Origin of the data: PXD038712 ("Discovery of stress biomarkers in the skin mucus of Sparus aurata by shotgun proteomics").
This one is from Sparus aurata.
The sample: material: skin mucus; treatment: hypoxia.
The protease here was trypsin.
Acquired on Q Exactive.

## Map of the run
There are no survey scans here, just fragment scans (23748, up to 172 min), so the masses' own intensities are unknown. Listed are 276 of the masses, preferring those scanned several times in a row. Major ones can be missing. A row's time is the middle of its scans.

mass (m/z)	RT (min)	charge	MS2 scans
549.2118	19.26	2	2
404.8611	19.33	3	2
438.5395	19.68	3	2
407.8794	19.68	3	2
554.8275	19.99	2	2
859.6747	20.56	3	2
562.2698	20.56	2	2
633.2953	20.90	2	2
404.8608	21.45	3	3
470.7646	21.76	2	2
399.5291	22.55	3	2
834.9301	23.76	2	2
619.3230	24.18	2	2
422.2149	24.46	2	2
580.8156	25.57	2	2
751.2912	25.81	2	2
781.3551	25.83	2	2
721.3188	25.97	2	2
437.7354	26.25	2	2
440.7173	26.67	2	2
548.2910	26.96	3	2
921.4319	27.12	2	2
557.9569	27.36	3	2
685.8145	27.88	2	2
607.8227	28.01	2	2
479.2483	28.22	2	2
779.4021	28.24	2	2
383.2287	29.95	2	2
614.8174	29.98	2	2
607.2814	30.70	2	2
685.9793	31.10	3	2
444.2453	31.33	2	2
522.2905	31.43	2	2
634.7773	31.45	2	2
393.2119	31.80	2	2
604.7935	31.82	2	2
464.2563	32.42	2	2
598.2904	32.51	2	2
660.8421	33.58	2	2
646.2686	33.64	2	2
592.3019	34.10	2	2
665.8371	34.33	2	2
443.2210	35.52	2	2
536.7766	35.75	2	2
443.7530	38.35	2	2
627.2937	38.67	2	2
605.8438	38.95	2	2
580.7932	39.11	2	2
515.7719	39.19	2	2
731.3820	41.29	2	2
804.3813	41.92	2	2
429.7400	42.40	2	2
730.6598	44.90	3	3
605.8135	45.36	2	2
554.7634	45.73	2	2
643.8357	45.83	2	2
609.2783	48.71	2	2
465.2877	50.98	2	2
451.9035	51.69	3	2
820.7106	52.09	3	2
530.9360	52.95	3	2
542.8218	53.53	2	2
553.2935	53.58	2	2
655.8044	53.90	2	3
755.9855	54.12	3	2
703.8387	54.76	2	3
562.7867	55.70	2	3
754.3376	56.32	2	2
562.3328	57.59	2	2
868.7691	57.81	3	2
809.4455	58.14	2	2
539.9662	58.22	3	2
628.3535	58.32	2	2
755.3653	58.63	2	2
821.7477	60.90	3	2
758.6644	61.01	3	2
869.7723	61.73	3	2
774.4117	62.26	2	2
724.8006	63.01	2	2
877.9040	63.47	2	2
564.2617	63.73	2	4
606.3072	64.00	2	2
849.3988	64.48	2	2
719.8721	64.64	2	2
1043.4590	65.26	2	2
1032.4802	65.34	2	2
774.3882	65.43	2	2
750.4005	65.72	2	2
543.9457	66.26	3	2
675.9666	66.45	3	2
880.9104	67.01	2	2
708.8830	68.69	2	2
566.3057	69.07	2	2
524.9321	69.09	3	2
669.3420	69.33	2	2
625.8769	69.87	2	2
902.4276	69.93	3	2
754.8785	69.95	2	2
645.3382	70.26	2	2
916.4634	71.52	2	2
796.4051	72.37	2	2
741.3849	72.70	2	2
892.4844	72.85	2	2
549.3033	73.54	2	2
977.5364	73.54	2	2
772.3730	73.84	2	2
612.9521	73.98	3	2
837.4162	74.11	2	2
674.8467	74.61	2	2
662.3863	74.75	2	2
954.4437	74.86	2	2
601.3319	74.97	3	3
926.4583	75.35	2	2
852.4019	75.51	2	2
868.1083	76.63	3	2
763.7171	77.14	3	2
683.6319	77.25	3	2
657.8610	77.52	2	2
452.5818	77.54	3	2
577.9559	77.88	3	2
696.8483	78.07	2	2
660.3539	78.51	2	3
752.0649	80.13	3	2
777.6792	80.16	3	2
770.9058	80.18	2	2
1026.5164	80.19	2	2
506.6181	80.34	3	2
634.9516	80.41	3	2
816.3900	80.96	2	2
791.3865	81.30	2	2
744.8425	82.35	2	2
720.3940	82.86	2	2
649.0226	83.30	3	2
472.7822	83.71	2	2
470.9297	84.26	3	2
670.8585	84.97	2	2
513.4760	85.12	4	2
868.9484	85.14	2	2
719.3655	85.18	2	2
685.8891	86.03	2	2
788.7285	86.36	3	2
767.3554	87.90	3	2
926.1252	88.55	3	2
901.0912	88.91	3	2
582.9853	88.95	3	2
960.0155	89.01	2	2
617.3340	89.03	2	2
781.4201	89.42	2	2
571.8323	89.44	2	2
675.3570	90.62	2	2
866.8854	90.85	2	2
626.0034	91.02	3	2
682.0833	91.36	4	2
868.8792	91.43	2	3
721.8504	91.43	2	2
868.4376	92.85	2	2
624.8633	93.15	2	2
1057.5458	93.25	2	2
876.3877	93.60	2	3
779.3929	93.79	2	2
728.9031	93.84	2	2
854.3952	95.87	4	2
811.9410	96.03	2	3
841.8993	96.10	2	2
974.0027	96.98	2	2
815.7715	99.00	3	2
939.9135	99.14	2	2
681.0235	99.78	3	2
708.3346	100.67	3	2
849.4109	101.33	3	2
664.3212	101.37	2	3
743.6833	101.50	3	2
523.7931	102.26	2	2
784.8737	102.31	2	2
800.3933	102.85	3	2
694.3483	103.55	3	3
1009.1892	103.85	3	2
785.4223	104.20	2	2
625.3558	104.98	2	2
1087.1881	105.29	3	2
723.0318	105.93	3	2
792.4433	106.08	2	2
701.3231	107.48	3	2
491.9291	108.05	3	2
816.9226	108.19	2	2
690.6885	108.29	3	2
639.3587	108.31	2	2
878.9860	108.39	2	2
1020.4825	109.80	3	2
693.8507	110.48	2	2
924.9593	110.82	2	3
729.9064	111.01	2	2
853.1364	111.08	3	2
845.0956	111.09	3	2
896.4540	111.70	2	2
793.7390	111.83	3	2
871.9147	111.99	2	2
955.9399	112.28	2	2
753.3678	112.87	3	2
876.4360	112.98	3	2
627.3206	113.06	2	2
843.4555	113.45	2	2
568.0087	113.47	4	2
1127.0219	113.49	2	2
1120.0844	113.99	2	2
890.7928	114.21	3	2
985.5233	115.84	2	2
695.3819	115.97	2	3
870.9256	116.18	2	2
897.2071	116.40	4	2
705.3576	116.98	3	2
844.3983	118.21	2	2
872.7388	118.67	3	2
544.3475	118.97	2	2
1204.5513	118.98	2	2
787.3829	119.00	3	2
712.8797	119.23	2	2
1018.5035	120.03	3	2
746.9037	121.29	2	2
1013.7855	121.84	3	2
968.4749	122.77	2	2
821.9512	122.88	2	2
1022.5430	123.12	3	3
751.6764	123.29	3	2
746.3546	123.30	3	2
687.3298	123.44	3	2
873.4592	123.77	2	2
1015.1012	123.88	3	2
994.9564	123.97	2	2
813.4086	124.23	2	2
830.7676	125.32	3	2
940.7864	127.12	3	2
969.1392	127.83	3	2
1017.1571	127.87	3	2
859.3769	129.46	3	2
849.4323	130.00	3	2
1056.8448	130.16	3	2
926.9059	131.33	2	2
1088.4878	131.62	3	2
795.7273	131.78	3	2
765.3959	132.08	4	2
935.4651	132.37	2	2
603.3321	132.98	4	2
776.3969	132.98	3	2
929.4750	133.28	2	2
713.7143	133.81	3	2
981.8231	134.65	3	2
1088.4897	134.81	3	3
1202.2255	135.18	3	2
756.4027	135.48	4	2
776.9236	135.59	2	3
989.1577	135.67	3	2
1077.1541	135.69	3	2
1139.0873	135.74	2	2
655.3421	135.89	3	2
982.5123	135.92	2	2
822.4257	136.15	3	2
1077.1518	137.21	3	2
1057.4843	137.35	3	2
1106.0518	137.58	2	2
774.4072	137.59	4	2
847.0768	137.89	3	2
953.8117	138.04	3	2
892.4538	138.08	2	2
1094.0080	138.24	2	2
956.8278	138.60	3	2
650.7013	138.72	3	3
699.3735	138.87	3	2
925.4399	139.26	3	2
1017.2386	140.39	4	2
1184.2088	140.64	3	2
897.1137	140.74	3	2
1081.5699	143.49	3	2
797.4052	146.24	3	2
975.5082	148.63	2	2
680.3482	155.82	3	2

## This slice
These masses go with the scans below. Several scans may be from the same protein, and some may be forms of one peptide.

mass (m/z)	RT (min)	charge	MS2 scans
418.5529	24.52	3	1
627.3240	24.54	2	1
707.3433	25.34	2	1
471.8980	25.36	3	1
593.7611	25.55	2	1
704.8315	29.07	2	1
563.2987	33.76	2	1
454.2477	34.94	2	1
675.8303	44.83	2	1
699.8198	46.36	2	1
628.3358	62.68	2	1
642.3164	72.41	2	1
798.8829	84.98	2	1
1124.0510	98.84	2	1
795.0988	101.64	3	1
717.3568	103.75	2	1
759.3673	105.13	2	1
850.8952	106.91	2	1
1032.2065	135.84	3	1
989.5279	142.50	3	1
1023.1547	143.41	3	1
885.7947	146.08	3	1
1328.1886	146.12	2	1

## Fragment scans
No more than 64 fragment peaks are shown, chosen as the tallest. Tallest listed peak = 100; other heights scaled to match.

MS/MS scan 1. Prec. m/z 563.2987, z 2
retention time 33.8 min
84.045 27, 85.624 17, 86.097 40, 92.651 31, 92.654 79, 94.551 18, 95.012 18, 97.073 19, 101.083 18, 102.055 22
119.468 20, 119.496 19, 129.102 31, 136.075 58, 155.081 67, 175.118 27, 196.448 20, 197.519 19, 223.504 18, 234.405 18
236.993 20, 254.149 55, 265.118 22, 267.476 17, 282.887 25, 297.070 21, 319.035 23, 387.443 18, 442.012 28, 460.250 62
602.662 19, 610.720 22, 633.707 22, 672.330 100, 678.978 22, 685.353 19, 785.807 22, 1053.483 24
Identified fragments: none made
Putative IDs: unknown

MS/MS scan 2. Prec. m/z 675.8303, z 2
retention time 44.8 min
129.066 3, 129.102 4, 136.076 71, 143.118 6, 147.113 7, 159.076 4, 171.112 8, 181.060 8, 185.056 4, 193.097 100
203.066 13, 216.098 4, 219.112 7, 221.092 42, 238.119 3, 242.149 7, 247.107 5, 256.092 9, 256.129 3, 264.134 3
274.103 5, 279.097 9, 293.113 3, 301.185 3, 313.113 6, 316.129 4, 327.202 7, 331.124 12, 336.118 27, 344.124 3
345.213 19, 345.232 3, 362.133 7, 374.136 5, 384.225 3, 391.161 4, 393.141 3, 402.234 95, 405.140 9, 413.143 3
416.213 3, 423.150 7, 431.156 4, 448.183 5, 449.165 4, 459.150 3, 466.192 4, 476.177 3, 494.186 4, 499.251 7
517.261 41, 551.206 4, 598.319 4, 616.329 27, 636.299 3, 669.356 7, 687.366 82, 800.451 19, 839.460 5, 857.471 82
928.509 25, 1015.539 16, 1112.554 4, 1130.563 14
Identified fragments:
y1+ +K	147.113
y3+ +PT	345.213
y4+ +G	402.234
y5+ +D	517.261
y6+ +V	616.329
y7+ +A	687.366
y8+ +I	800.451
y9+ +G	857.471
y10+ +A	928.509
y11+ +S	1015.539
y12+ +D	1130.563
b2+ +GY	221.092
b3+ +D	336.118
b4+ +S	423.150
b5+ +A	494.186
b6+ +G	551.206
y1-H2O+	129.102
y3-H2O+	327.202
y4-H2O+	384.225
y5-H2O+	499.251
y6-H2O+	598.319
y7-H2O+	669.356
y9-H2O+	839.460
y12-H2O+	1112.554
b4-H2O+	405.140
b5-H2O+	476.177
a2+	193.097
a5+	466.192
internal AG	129.066
internal GI-CO	143.118
internal SA	159.076
internal GI	171.112
internal DS-H2O	185.056
internal DS	203.066
internal SAG	216.098
internal GPT-H2O	238.119
internal AGI	242.149
internal DSA-H2O	256.092
internal GPT	256.129
internal DSA	274.103
internal YD	279.097
internal DSAG	331.124
imm. Y	136.076
Putative IDs: {"GYDSAGIAVDGPTK": 0.99}

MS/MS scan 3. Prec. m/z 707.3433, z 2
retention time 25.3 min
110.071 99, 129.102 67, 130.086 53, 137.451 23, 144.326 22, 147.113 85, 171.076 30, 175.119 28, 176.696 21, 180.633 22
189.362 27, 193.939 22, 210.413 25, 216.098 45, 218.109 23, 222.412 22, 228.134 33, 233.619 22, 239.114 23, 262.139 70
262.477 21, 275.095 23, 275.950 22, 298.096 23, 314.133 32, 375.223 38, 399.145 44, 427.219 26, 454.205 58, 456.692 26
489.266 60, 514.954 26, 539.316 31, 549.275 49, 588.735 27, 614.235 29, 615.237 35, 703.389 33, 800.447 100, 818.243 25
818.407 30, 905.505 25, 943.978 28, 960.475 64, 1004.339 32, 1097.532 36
Identified fragments:
y1+ +K	147.113
y2+ +D	262.139
y3+ +L	375.223
y4+ +N	489.266
y6+ +TI	703.389
y7+ +P	800.447
y8+ +C(+57.02)	960.475
y9+ +H	1097.532
y9++	549.275
b2+ +NT	216.098
b4+ +TH	454.205
b5+ +C(+57.02)	614.235
y1-H2O+	129.102
y1-NH3+	130.086
internal IN	228.134
internal TH	239.114
internal HC(+57.02)	298.096
internal THC(+57.02)	399.145
internal PTINL	539.316
imm. H	110.071
Putative IDs: {"NTTHC(+57.02)PTINLDK": 0.99}

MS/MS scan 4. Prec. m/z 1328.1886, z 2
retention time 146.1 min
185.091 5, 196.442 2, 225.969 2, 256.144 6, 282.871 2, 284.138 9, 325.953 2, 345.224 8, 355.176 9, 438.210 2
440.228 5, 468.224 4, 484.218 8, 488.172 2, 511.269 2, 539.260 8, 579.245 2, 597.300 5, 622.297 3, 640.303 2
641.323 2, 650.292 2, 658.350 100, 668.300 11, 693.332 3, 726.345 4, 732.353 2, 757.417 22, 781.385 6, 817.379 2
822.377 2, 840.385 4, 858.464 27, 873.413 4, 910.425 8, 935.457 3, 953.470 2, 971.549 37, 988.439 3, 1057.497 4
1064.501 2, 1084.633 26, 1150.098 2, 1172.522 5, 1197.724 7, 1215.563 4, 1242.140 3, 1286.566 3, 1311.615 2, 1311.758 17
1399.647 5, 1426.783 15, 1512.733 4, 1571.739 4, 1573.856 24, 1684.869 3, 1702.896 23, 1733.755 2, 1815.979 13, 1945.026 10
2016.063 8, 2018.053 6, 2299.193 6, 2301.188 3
Identified fragments:
y3+ +AVR	345.224
y6+ +PSE	658.350
y7+ +V	757.417
y8+ +T	858.464
y9+ +L	971.549
y10+ +I	1084.633
y11+ +I	1197.724
y12+ +N	1311.758
y13+ +D	1426.783
y14+ +F	1573.856
y15+ +E	1702.896
y16+ +L	1815.979
y17+ +E	1945.026
y18+ +A	2016.063
y20+ +PW	2299.193
y20++	1150.098
y22++ +PS	1242.140
b6+	640.303
b8+ +AE	840.385
b9+ +L	953.470
b14+	1571.739
y6-NH3+	641.323
b6-H2O+	622.297
b7-H2O+	693.332
b8-H2O+	822.377
b9-H2O+	935.457
b10-H2O+	1064.501
internal PS	185.091
internal PW-CO	256.144
internal PW	284.138
internal PWA	355.176
internal PSPW	468.224
internal PWAE	484.218
internal PSPWA	539.260
internal PWAEL	597.300
internal PSPWAE	668.300
internal PWAELE	726.345
Putative IDs: {"TAPSPWAELEFDNIILTVPSEAVR": 0.99}

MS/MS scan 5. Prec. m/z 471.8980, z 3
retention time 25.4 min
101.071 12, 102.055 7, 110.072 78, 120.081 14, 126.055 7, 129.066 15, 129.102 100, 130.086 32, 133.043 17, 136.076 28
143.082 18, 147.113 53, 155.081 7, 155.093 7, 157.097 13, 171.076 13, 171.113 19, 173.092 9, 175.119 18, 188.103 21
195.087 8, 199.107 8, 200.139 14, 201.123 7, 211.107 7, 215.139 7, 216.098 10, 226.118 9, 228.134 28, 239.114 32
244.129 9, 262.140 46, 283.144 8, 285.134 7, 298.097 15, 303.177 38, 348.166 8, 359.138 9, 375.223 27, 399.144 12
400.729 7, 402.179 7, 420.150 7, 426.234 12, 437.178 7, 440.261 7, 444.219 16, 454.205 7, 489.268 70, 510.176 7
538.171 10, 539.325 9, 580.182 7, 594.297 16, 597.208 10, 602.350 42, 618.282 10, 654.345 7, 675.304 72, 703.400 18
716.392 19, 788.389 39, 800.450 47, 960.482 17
Same neutral mass as scan 3, in a different charge state and at about the same time. The peaks in common include scan 3's b4+, y1+, y2+, y3+, y4+, y6+, y7+ and y8+.
Identified fragments:
y1+ +K	147.113
y2+ +D	262.140
y3+ +L	375.223
y4+ +N	489.268
y5+ +I	602.350
y6+ +T	703.400
y7+ +P	800.450
y7++	400.729
y8+ +C(+57.02)	960.482
b2+ +NT	216.098
b4+ +TH	454.205
y1-H2O+	129.102
y1-NH3+	130.086
y2-H2O+	244.129
b4-NH3+	437.178
b5-NH3+	597.208
a2+	188.103
internal C(+57.02)PT	359.138
internal THC(+57.02)	399.144
internal PTIN	426.234
internal PTINLD	654.345
imm. H	110.072
imm. C(cam)	133.043
Putative IDs: {"NTTHC(+57.02)PTINLDK": 0.99}

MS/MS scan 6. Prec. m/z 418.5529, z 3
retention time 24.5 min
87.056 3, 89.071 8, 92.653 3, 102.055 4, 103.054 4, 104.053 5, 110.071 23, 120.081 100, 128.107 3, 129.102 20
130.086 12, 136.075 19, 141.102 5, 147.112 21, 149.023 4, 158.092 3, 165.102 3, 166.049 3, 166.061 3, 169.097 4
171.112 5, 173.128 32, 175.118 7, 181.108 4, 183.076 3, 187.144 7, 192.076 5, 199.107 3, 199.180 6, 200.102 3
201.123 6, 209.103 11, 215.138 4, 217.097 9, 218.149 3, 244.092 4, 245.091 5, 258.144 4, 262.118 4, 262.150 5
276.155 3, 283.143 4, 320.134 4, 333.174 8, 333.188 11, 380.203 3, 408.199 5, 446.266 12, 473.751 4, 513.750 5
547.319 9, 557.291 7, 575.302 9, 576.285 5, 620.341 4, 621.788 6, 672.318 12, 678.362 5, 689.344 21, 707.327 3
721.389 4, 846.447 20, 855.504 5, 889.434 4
Identified fragments:
y1+ +R	175.118
y2+ +S	262.150
y3+ +A	333.188
y4+ +L	446.266
y5+ +T	547.319
y6+ +M	678.362
y8+ +PA	846.447
b2+ +AQ	200.102
b4+ +AH	408.199
b6+ +PA	576.285
b7+ +M	707.327
y1-NH3+	158.092
b2-NH3+	183.076
a4+	380.203
imm. M	104.053
imm. H	110.071
Putative IDs: {"AQAHPAMTLASR": 0.99}

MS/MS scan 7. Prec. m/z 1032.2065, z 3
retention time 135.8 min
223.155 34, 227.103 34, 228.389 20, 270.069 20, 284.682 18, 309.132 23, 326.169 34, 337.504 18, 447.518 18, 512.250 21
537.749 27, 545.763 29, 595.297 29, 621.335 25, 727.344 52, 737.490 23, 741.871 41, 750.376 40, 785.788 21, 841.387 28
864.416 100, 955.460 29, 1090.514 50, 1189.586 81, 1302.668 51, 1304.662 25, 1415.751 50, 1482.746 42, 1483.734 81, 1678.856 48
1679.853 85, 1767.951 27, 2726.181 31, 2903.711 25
Identified fragments: none made
Putative IDs: none found

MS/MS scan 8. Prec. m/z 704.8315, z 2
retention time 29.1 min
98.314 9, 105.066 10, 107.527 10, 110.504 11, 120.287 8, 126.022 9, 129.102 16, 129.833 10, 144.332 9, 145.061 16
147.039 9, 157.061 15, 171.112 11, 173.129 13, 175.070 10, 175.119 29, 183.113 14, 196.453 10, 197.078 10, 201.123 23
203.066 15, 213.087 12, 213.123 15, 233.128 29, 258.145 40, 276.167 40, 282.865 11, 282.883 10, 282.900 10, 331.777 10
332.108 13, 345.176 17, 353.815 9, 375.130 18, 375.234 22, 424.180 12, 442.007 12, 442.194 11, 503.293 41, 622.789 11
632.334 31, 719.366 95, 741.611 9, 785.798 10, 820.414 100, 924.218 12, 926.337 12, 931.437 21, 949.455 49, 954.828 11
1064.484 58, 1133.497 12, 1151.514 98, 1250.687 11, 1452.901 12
Identified fragments:
y1+ +R	175.119
y2+ +T	276.167
y3+ +V	375.234
y4+ +Q	503.293
y5+ +E	632.334
y6+ +S	719.366
y7+ +T	820.414
y8+ +E	949.455
y9+ +D	1064.484
y10+ +S	1151.514
b2+ +SG	145.061
b3+ +L	258.145
b4+ +S	345.176
b11+	1133.497
b5-H2O+	442.194
internal GL	171.112
internal LS-CO	173.129
internal SD-CO	175.070
internal LS-H2O	183.113
internal LS	201.123
internal SD	203.066
internal SDE	332.108
Putative IDs: {"SGLSDETSEQVTR": 0.99}

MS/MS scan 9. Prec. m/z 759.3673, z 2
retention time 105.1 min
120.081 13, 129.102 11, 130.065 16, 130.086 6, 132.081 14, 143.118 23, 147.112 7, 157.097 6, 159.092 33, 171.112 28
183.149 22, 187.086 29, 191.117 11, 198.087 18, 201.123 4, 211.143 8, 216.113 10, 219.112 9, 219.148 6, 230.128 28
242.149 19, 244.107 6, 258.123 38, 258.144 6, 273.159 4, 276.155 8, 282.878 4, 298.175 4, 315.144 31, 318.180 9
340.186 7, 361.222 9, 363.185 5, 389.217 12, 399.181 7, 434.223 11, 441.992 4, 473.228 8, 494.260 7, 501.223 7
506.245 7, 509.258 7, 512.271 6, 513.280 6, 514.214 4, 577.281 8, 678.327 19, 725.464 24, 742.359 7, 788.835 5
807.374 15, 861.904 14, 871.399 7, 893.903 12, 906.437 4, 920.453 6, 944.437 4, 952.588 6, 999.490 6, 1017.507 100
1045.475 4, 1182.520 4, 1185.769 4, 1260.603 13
Identified fragments:
y1+ +K	147.112
y2+ +E	276.155
y4+ +TE	506.245
y5+ +A	577.281
y6+ +T	678.327
y7+ +E	807.374
y8+ +I	920.453
y9+ +P	1017.507
y9++	509.258
y11+ +GW	1260.603
b2+ +AW	258.123
b3+ +G	315.144
b4+ +W	501.223
y1-H2O+	129.102
y1-NH3+	130.086
y2-H2O+	258.144
y9-H2O+	999.490
a2+	230.128
a4+	473.228
internal PI-CO	183.149
internal PI	211.143
internal WG-CO	216.113
internal WG	244.107
internal PIE	340.186
internal PIETA	512.271
imm. W	159.092
Putative IDs: {"AWGWPIETATEEK": 0.99}
Looks chimeric with: AVAFVPISGWHGDNM(+15.99)LEASEK (3+, m/z 758.70): b2+ 171.112, b3+ 242.149, y3+ 363.185, b4+ 389.217, y4+ 434.223

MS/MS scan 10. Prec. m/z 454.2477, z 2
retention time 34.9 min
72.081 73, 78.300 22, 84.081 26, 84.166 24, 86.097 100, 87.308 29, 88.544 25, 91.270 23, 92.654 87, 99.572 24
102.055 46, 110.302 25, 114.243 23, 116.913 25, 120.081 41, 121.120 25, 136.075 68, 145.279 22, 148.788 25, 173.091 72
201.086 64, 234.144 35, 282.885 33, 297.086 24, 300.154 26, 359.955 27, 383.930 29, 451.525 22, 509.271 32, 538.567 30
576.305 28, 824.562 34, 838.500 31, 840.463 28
Identified fragments:
y2+ +SK	234.144
y5+ +GAF	509.271
b2+ +AE	201.086
b3+ +V	300.154
a2+	173.091
imm. V	72.081
imm. K-NH3	84.081
imm. E	102.055
imm. F	120.081
Putative IDs: {"AEVVGAFSK": 0.98}

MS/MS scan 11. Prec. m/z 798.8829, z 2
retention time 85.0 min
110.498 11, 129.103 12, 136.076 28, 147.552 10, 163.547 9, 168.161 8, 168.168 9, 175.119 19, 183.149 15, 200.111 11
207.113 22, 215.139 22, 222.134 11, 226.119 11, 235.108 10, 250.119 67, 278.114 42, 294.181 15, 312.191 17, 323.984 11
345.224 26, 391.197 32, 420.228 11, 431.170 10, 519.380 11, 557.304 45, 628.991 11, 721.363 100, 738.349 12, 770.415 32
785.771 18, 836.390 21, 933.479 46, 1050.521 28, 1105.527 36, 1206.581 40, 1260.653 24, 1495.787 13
Identified fragments:
y1+ +R	175.119
y3+ +VA	345.224
y5+ +PD	557.304
y8+ +GGV	770.415
y9+ +Y	933.479
y11+ +GD	1105.527
y12+ +T	1206.581
b2+ +NY	278.114
b3+ +L	391.197
a2+	250.119
internal LT	215.139
imm. Y	136.076
Putative IDs: {"NYLTGDYGGVPDVAR": 0.99}
Looks chimeric with: YATPLTLDPNTAYR (2+, m/z 798.41): b2+ 235.108, y6+ 721.363, y7+ 836.390, y9+ 1050.521, y11+ 1260.653

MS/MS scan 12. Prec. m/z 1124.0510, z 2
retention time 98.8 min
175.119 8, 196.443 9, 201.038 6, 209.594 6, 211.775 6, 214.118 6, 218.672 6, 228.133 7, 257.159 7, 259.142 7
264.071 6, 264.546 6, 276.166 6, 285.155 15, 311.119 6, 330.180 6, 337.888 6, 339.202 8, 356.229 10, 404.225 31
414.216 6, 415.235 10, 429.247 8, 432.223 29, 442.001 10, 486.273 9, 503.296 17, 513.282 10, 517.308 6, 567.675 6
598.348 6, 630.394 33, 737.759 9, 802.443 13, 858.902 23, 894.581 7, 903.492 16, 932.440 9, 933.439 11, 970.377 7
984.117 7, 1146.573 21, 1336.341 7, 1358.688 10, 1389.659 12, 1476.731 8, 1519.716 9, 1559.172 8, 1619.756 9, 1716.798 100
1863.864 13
Identified fragments:
y1+ +R	175.119
y2+ +T	276.166
y3+ +Q	404.225
y4+ +L	517.308
y5+ +L	630.394
y7+ +GD	802.443
y8+ +T	903.492
y10+ +NE	1146.573
y12+ +QD	1389.659
y14+ +TE	1619.756
y15+ +P	1716.798
y15++	858.902
y16+ +F	1863.864
y16++	932.440
y2-NH3+	259.142
b6-H2O+	513.282
internal GVG	214.118
internal VGA	228.133
internal GVGA	285.155
Putative IDs: {"VGVGAFPTEQDNETGDLLQTR": 0.99}

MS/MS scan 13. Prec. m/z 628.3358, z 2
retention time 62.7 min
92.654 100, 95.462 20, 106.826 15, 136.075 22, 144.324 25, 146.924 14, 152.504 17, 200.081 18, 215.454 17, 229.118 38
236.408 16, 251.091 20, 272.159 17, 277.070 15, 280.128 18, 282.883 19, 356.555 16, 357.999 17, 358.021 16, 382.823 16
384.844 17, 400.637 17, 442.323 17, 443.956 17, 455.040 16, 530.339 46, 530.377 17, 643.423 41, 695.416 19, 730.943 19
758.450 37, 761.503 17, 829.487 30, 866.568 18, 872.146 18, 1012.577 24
Identified fragments:
y5+	530.339
y6+ +I	643.423
y7+ +D	758.450
y8+ +A	829.487
b3-H2O+	280.128
Putative IDs: {"(-17.03)-QSVEADIGGLRK": 0.90}

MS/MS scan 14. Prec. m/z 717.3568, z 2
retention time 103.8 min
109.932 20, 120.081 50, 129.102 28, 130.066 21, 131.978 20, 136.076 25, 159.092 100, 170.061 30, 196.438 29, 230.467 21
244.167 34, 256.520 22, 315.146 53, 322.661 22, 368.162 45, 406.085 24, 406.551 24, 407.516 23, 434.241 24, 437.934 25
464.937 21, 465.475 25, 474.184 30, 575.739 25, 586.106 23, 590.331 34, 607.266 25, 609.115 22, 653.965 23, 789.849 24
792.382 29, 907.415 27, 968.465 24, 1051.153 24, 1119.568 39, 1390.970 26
Identified fragments:
y3+ +TWK	434.241
y5+ +GV	590.331
y7+ +SD	792.382
y8+ +D	907.415
y10+ +VL	1119.568
b2+ +WQ	315.146
y1-H2O+	129.102
imm. W	159.092
Putative IDs: {"WQVLDSDGVTWK": 0.90}

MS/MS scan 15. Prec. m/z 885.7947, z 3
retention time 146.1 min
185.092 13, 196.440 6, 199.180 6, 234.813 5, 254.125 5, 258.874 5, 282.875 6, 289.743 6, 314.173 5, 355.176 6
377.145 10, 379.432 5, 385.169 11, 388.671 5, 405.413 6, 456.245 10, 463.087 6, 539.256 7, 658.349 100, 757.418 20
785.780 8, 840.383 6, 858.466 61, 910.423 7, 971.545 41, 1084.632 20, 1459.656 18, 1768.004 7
The same neutral mass as scan 4, in a different charge state and at about the same time. Shared peaks include that scan's b8+, y6+, y7+, y8+, y9+ and y10+.
Identified fragments:
y6+	658.349
y7+ +V	757.418
y8+ +T	858.466
y9+ +L	971.545
y10+ +I	1084.632
b8+	840.383
internal PS	185.092
internal PWA	355.176
internal FDN	377.145
internal PSEA	385.169
internal DNII	456.245
internal PSPWA	539.256
Putative IDs: {"TAPSPWAELEFDNIILTVPSEAVR": 0.90}

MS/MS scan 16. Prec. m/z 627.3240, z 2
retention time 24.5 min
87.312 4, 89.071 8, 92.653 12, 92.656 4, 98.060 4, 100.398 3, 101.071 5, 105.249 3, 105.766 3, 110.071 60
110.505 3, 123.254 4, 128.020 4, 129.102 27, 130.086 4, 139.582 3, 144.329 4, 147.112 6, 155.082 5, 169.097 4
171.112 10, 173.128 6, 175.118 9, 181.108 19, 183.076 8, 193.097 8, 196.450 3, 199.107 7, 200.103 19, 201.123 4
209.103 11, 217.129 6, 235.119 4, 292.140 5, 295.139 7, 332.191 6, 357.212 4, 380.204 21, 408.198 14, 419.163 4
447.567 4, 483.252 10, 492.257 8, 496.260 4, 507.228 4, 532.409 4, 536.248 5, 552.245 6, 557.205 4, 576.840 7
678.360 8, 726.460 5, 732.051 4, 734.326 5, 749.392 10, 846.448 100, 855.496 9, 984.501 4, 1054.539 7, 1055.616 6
The same neutral mass as scan 6, in a different charge state and at about the same time. The peaks in common include that scan's b2+, b4+, y1+, y6+ and y8+.
Identified fragments:
y1+ +R	175.118
y6+	678.360
y7+ +A	749.392
y8+ +P	846.448
y9++ +H	492.257
y10+ +A	1054.539
b2+ +AQ	200.103
b4+ +AH	408.198
y9-H2O++	483.252
b2-NH3+	183.076
a4+	380.204
internal PA	169.097
internal AH-CO	181.108
internal AH	209.103
internal HP	235.119
imm. Q	101.071
imm. H	110.071
Putative IDs: {"AQAHPAMTLASR": 0.99}

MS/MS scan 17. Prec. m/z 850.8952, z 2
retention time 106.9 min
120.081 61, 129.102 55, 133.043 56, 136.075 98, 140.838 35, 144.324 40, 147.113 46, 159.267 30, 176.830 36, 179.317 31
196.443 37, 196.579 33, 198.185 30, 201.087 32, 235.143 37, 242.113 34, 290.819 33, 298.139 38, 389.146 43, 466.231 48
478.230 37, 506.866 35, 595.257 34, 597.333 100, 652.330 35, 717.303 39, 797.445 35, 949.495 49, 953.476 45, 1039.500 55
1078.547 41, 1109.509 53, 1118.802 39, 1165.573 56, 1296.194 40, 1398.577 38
Identified fragments:
y1+ +K	147.113
y4+ +FGD	466.231
y6+ +SV	652.330
y9+ +VPT	949.495
y10+ +E	1078.547
y11+ +S	1165.573
b3+ +IDC(+57.02)	389.146
y1-H2O+	129.102
imm. F	120.081
imm. C(cam)	133.043
Putative IDs: {"IDC(+57.02)FSEVPTSVFGDK": 0.99}

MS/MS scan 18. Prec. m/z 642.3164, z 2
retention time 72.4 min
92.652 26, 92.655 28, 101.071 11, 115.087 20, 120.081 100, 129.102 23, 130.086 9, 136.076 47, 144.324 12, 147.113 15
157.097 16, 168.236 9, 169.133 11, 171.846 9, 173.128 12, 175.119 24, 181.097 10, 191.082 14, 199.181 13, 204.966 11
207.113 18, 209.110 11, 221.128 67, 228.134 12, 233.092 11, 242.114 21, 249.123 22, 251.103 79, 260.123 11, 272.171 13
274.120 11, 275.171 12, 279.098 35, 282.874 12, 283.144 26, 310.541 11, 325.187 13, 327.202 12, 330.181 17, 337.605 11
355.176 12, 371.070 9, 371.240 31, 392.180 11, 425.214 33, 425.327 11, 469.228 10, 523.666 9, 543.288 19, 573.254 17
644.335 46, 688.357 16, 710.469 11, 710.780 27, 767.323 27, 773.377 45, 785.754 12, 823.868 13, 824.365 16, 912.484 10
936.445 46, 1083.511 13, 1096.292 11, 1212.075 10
Identified fragments:
y1+ +R	175.119
y2+ +P	272.171
y3+ +V	371.240
y5+ +GD	543.288
y6+ +T	644.335
y7+ +E	773.377
y8+ +Y	936.445
y9+ +F	1083.511
b3-H2O+	330.181
a2+	173.128
imm. F	120.081
imm. Y	136.076
Putative IDs: {"LSFYETGDVPR": 0.99}

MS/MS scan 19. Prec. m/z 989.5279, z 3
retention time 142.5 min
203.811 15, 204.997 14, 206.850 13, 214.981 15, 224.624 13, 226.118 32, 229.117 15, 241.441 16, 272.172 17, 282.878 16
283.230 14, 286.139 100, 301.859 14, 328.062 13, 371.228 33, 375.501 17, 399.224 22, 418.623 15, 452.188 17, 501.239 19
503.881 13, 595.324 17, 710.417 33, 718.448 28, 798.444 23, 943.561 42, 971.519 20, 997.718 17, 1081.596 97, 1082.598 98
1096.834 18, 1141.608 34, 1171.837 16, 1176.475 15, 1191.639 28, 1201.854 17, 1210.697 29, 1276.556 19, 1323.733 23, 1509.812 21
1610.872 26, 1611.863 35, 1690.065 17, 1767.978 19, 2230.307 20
Identified fragments:
y2+ +PR	272.172
y8+	798.444
y11+ +PSV	1081.596
y13+ +NK	1323.733
y14+ +W	1509.812
y15+ +T	1610.872
y22++	1191.639
b3+ +LGD	286.139
b4+ +L	399.224
a4+	371.228
y11+ isotope	1082.598
y15+ isotope	1611.863
Putative IDs: {"LGDLWTLDIDTLTWNKPSVSGTAPLPR": 0.90}

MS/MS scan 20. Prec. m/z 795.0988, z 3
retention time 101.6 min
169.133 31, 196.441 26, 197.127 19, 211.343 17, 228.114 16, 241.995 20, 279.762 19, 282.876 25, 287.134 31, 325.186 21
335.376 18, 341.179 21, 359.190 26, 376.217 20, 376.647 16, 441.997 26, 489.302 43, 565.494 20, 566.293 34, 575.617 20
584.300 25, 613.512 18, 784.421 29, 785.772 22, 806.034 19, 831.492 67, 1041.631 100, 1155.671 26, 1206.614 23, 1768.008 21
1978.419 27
Identified fragments:
y3+ +QTK	376.217
y4+ +I	489.302
y7+ +TQI	831.492
y9+ +PL	1041.631
y10+ +N	1155.671
b2+ +PV	197.127
b3+ +Q	325.186
b6+ +TSA	584.300
b8+ +VT	784.421
y3-NH3+	359.190
b6-H2O+	566.293
a2+	169.133
internal TGQ	287.134
Putative IDs: {"PVQTSAVTGQASTNPLTQIIQTK": 0.90}

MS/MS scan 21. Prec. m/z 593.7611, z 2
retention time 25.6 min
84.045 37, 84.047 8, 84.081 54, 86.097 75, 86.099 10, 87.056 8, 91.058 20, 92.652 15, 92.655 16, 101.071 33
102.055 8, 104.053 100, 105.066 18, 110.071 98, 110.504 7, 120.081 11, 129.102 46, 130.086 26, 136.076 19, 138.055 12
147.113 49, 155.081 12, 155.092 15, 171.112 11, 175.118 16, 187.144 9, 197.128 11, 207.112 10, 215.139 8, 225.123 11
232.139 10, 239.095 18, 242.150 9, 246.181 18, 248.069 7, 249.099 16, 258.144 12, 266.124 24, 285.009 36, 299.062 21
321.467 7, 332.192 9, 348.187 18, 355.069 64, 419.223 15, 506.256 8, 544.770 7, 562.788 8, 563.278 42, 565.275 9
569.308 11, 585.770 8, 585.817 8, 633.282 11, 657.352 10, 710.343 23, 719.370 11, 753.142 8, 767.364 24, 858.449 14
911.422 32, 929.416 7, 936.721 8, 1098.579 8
Identified fragments:
y1+ +K	147.113
y4+ +GGS	348.187
y5+ +A	419.223
y6+ +S	506.256
y7+ +G	563.278
y8+ +F	710.343
y9+ +G	767.364
y11+ +GS	911.422
y1-H2O+	129.102
y1-NH3+	130.086
imm. K-NH3	84.081
imm. M	104.053
imm. F	120.081
Putative IDs: {"SGMGSGFGSAGGSK": 0.99}

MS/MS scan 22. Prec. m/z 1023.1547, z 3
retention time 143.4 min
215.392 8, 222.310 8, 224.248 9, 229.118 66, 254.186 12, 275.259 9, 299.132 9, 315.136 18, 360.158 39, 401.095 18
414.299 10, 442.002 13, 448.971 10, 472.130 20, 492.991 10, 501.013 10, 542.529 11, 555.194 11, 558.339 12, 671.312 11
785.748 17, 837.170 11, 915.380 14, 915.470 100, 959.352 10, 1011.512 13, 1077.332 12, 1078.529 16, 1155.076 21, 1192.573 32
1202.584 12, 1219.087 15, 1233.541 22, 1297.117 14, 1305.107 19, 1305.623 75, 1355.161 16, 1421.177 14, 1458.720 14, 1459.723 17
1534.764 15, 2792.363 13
Identified fragments:
y5+	558.339
y8+ +PME	915.470
y9+ +Y	1078.529
y10+ +N	1192.573
y21++	1219.087
y23++ +GD	1305.107
b2+ +DL	229.118
b3+ +M	360.158
Putative IDs: {"DLMVGDEASELRSMLEVNYPMENGIVR": 0.90}

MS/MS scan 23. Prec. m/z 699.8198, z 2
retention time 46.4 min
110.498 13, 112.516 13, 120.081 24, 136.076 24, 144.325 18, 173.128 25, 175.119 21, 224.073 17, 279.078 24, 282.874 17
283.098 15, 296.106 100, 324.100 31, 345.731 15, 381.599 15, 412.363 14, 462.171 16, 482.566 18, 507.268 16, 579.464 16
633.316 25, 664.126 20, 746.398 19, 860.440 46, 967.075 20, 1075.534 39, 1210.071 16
Identified fragments:
y1+ +R	175.119
y5+	633.316
y6+ +I	746.398
y7+ +N	860.440
y9+ +SQ	1075.534
b2+ +C(+57.02)Y	324.100
a2+	296.106
imm. Y	136.076
Putative IDs: {"C(+57.02)YSQNIDTLER": 0.99}

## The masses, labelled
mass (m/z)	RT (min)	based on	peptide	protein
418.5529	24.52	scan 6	AQAHPAMTLASR	Si:ch211-210b2.2 (A0A671TIB5)
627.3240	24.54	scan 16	AQAHPAMTLASR	Si:ch211-210b2.2 (A0A671TIB5)
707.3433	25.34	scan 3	NTTHC(+57.02)PTINLDK	RPL27A
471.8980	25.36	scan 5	NTTHC(+57.02)PTINLDK	RPL27A
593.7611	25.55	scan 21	SGMGSGFGSAGGSK	Keratin 18b (A0A671XAV3) (or a close relative)
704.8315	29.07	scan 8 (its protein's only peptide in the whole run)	SGLSDETSEQVTR	GABPA (rests on one peptide)
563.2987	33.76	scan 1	unassigned	-
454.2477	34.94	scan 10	AEVVGAFSK	Si:ch211-210b2.2 (A0A671TIB5)
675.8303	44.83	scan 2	GYDSAGIAVDGPTK	GFPT2
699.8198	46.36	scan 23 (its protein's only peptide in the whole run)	C(+57.02)YSQNIDTLER	SIRT2 (rests on one peptide)
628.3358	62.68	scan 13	(-17.03)-QSVEADIGGLRK	Keratin 18b (A0A671XAV3) (or a close relative)
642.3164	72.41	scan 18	LSFYETGDVPR	NOP56
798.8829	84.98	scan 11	NYLTGDYGGVPDVAR	ACO2
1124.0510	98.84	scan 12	VGVGAFPTEQDNETGDLLQTR	adssl
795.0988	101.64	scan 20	PVQTSAVTGQASTNPLTQIIQTK	hcfc1a
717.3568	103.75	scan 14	WQVLDSDGVTWK	PARP12
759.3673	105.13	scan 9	AWGWPIETATEEK	Si:ch211-210b2.2 (A0A671TIB5)
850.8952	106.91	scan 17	IDC(+57.02)FSEVPTSVFGDK	NOP56
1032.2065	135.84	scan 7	unassigned	-
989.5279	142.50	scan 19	LGDLWTLDIDTLTWNKPSVSGTAPLPR	hcfc1a
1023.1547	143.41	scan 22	DLMVGDEASELRSMLEVNYPMENGIVR	ACTR2
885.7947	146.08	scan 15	TAPSPWAELEFDNIILTVPSEAVR	Si:ch211-210b2.2 (A0A671TIB5)
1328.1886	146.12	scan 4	TAPSPWAELEFDNIILTVPSEAVR	Si:ch211-210b2.2 (A0A671TIB5)

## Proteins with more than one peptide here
- Scans 4, 6, 9, 10, 15 and 16: 4 peptides of Si:ch211-210b2.2 (LOC115569421, A0A671TIB5). These scans cover residues 118-126, 659-682, 799-810 and 890-902 of its 918 residues.
- Scans 13 and 21: 2 peptides of Keratin 18b (LOC115584132, A0A671XAV3). These scans cover residues 65-78 and 185-196 of its 411 residues.
- Scans 17 and 18: 2 peptides of Nucleolar protein 56 (NOP56, A0A671U415). These scans cover residues 383-397 and 406-416 of its 551 residues.
- Scans 19 and 20: 2 peptides of Host cell factor 1 (hcfc1a, A0A671W5X0). These scans cover residues 230-256 and 643-665 of its 1711 residues.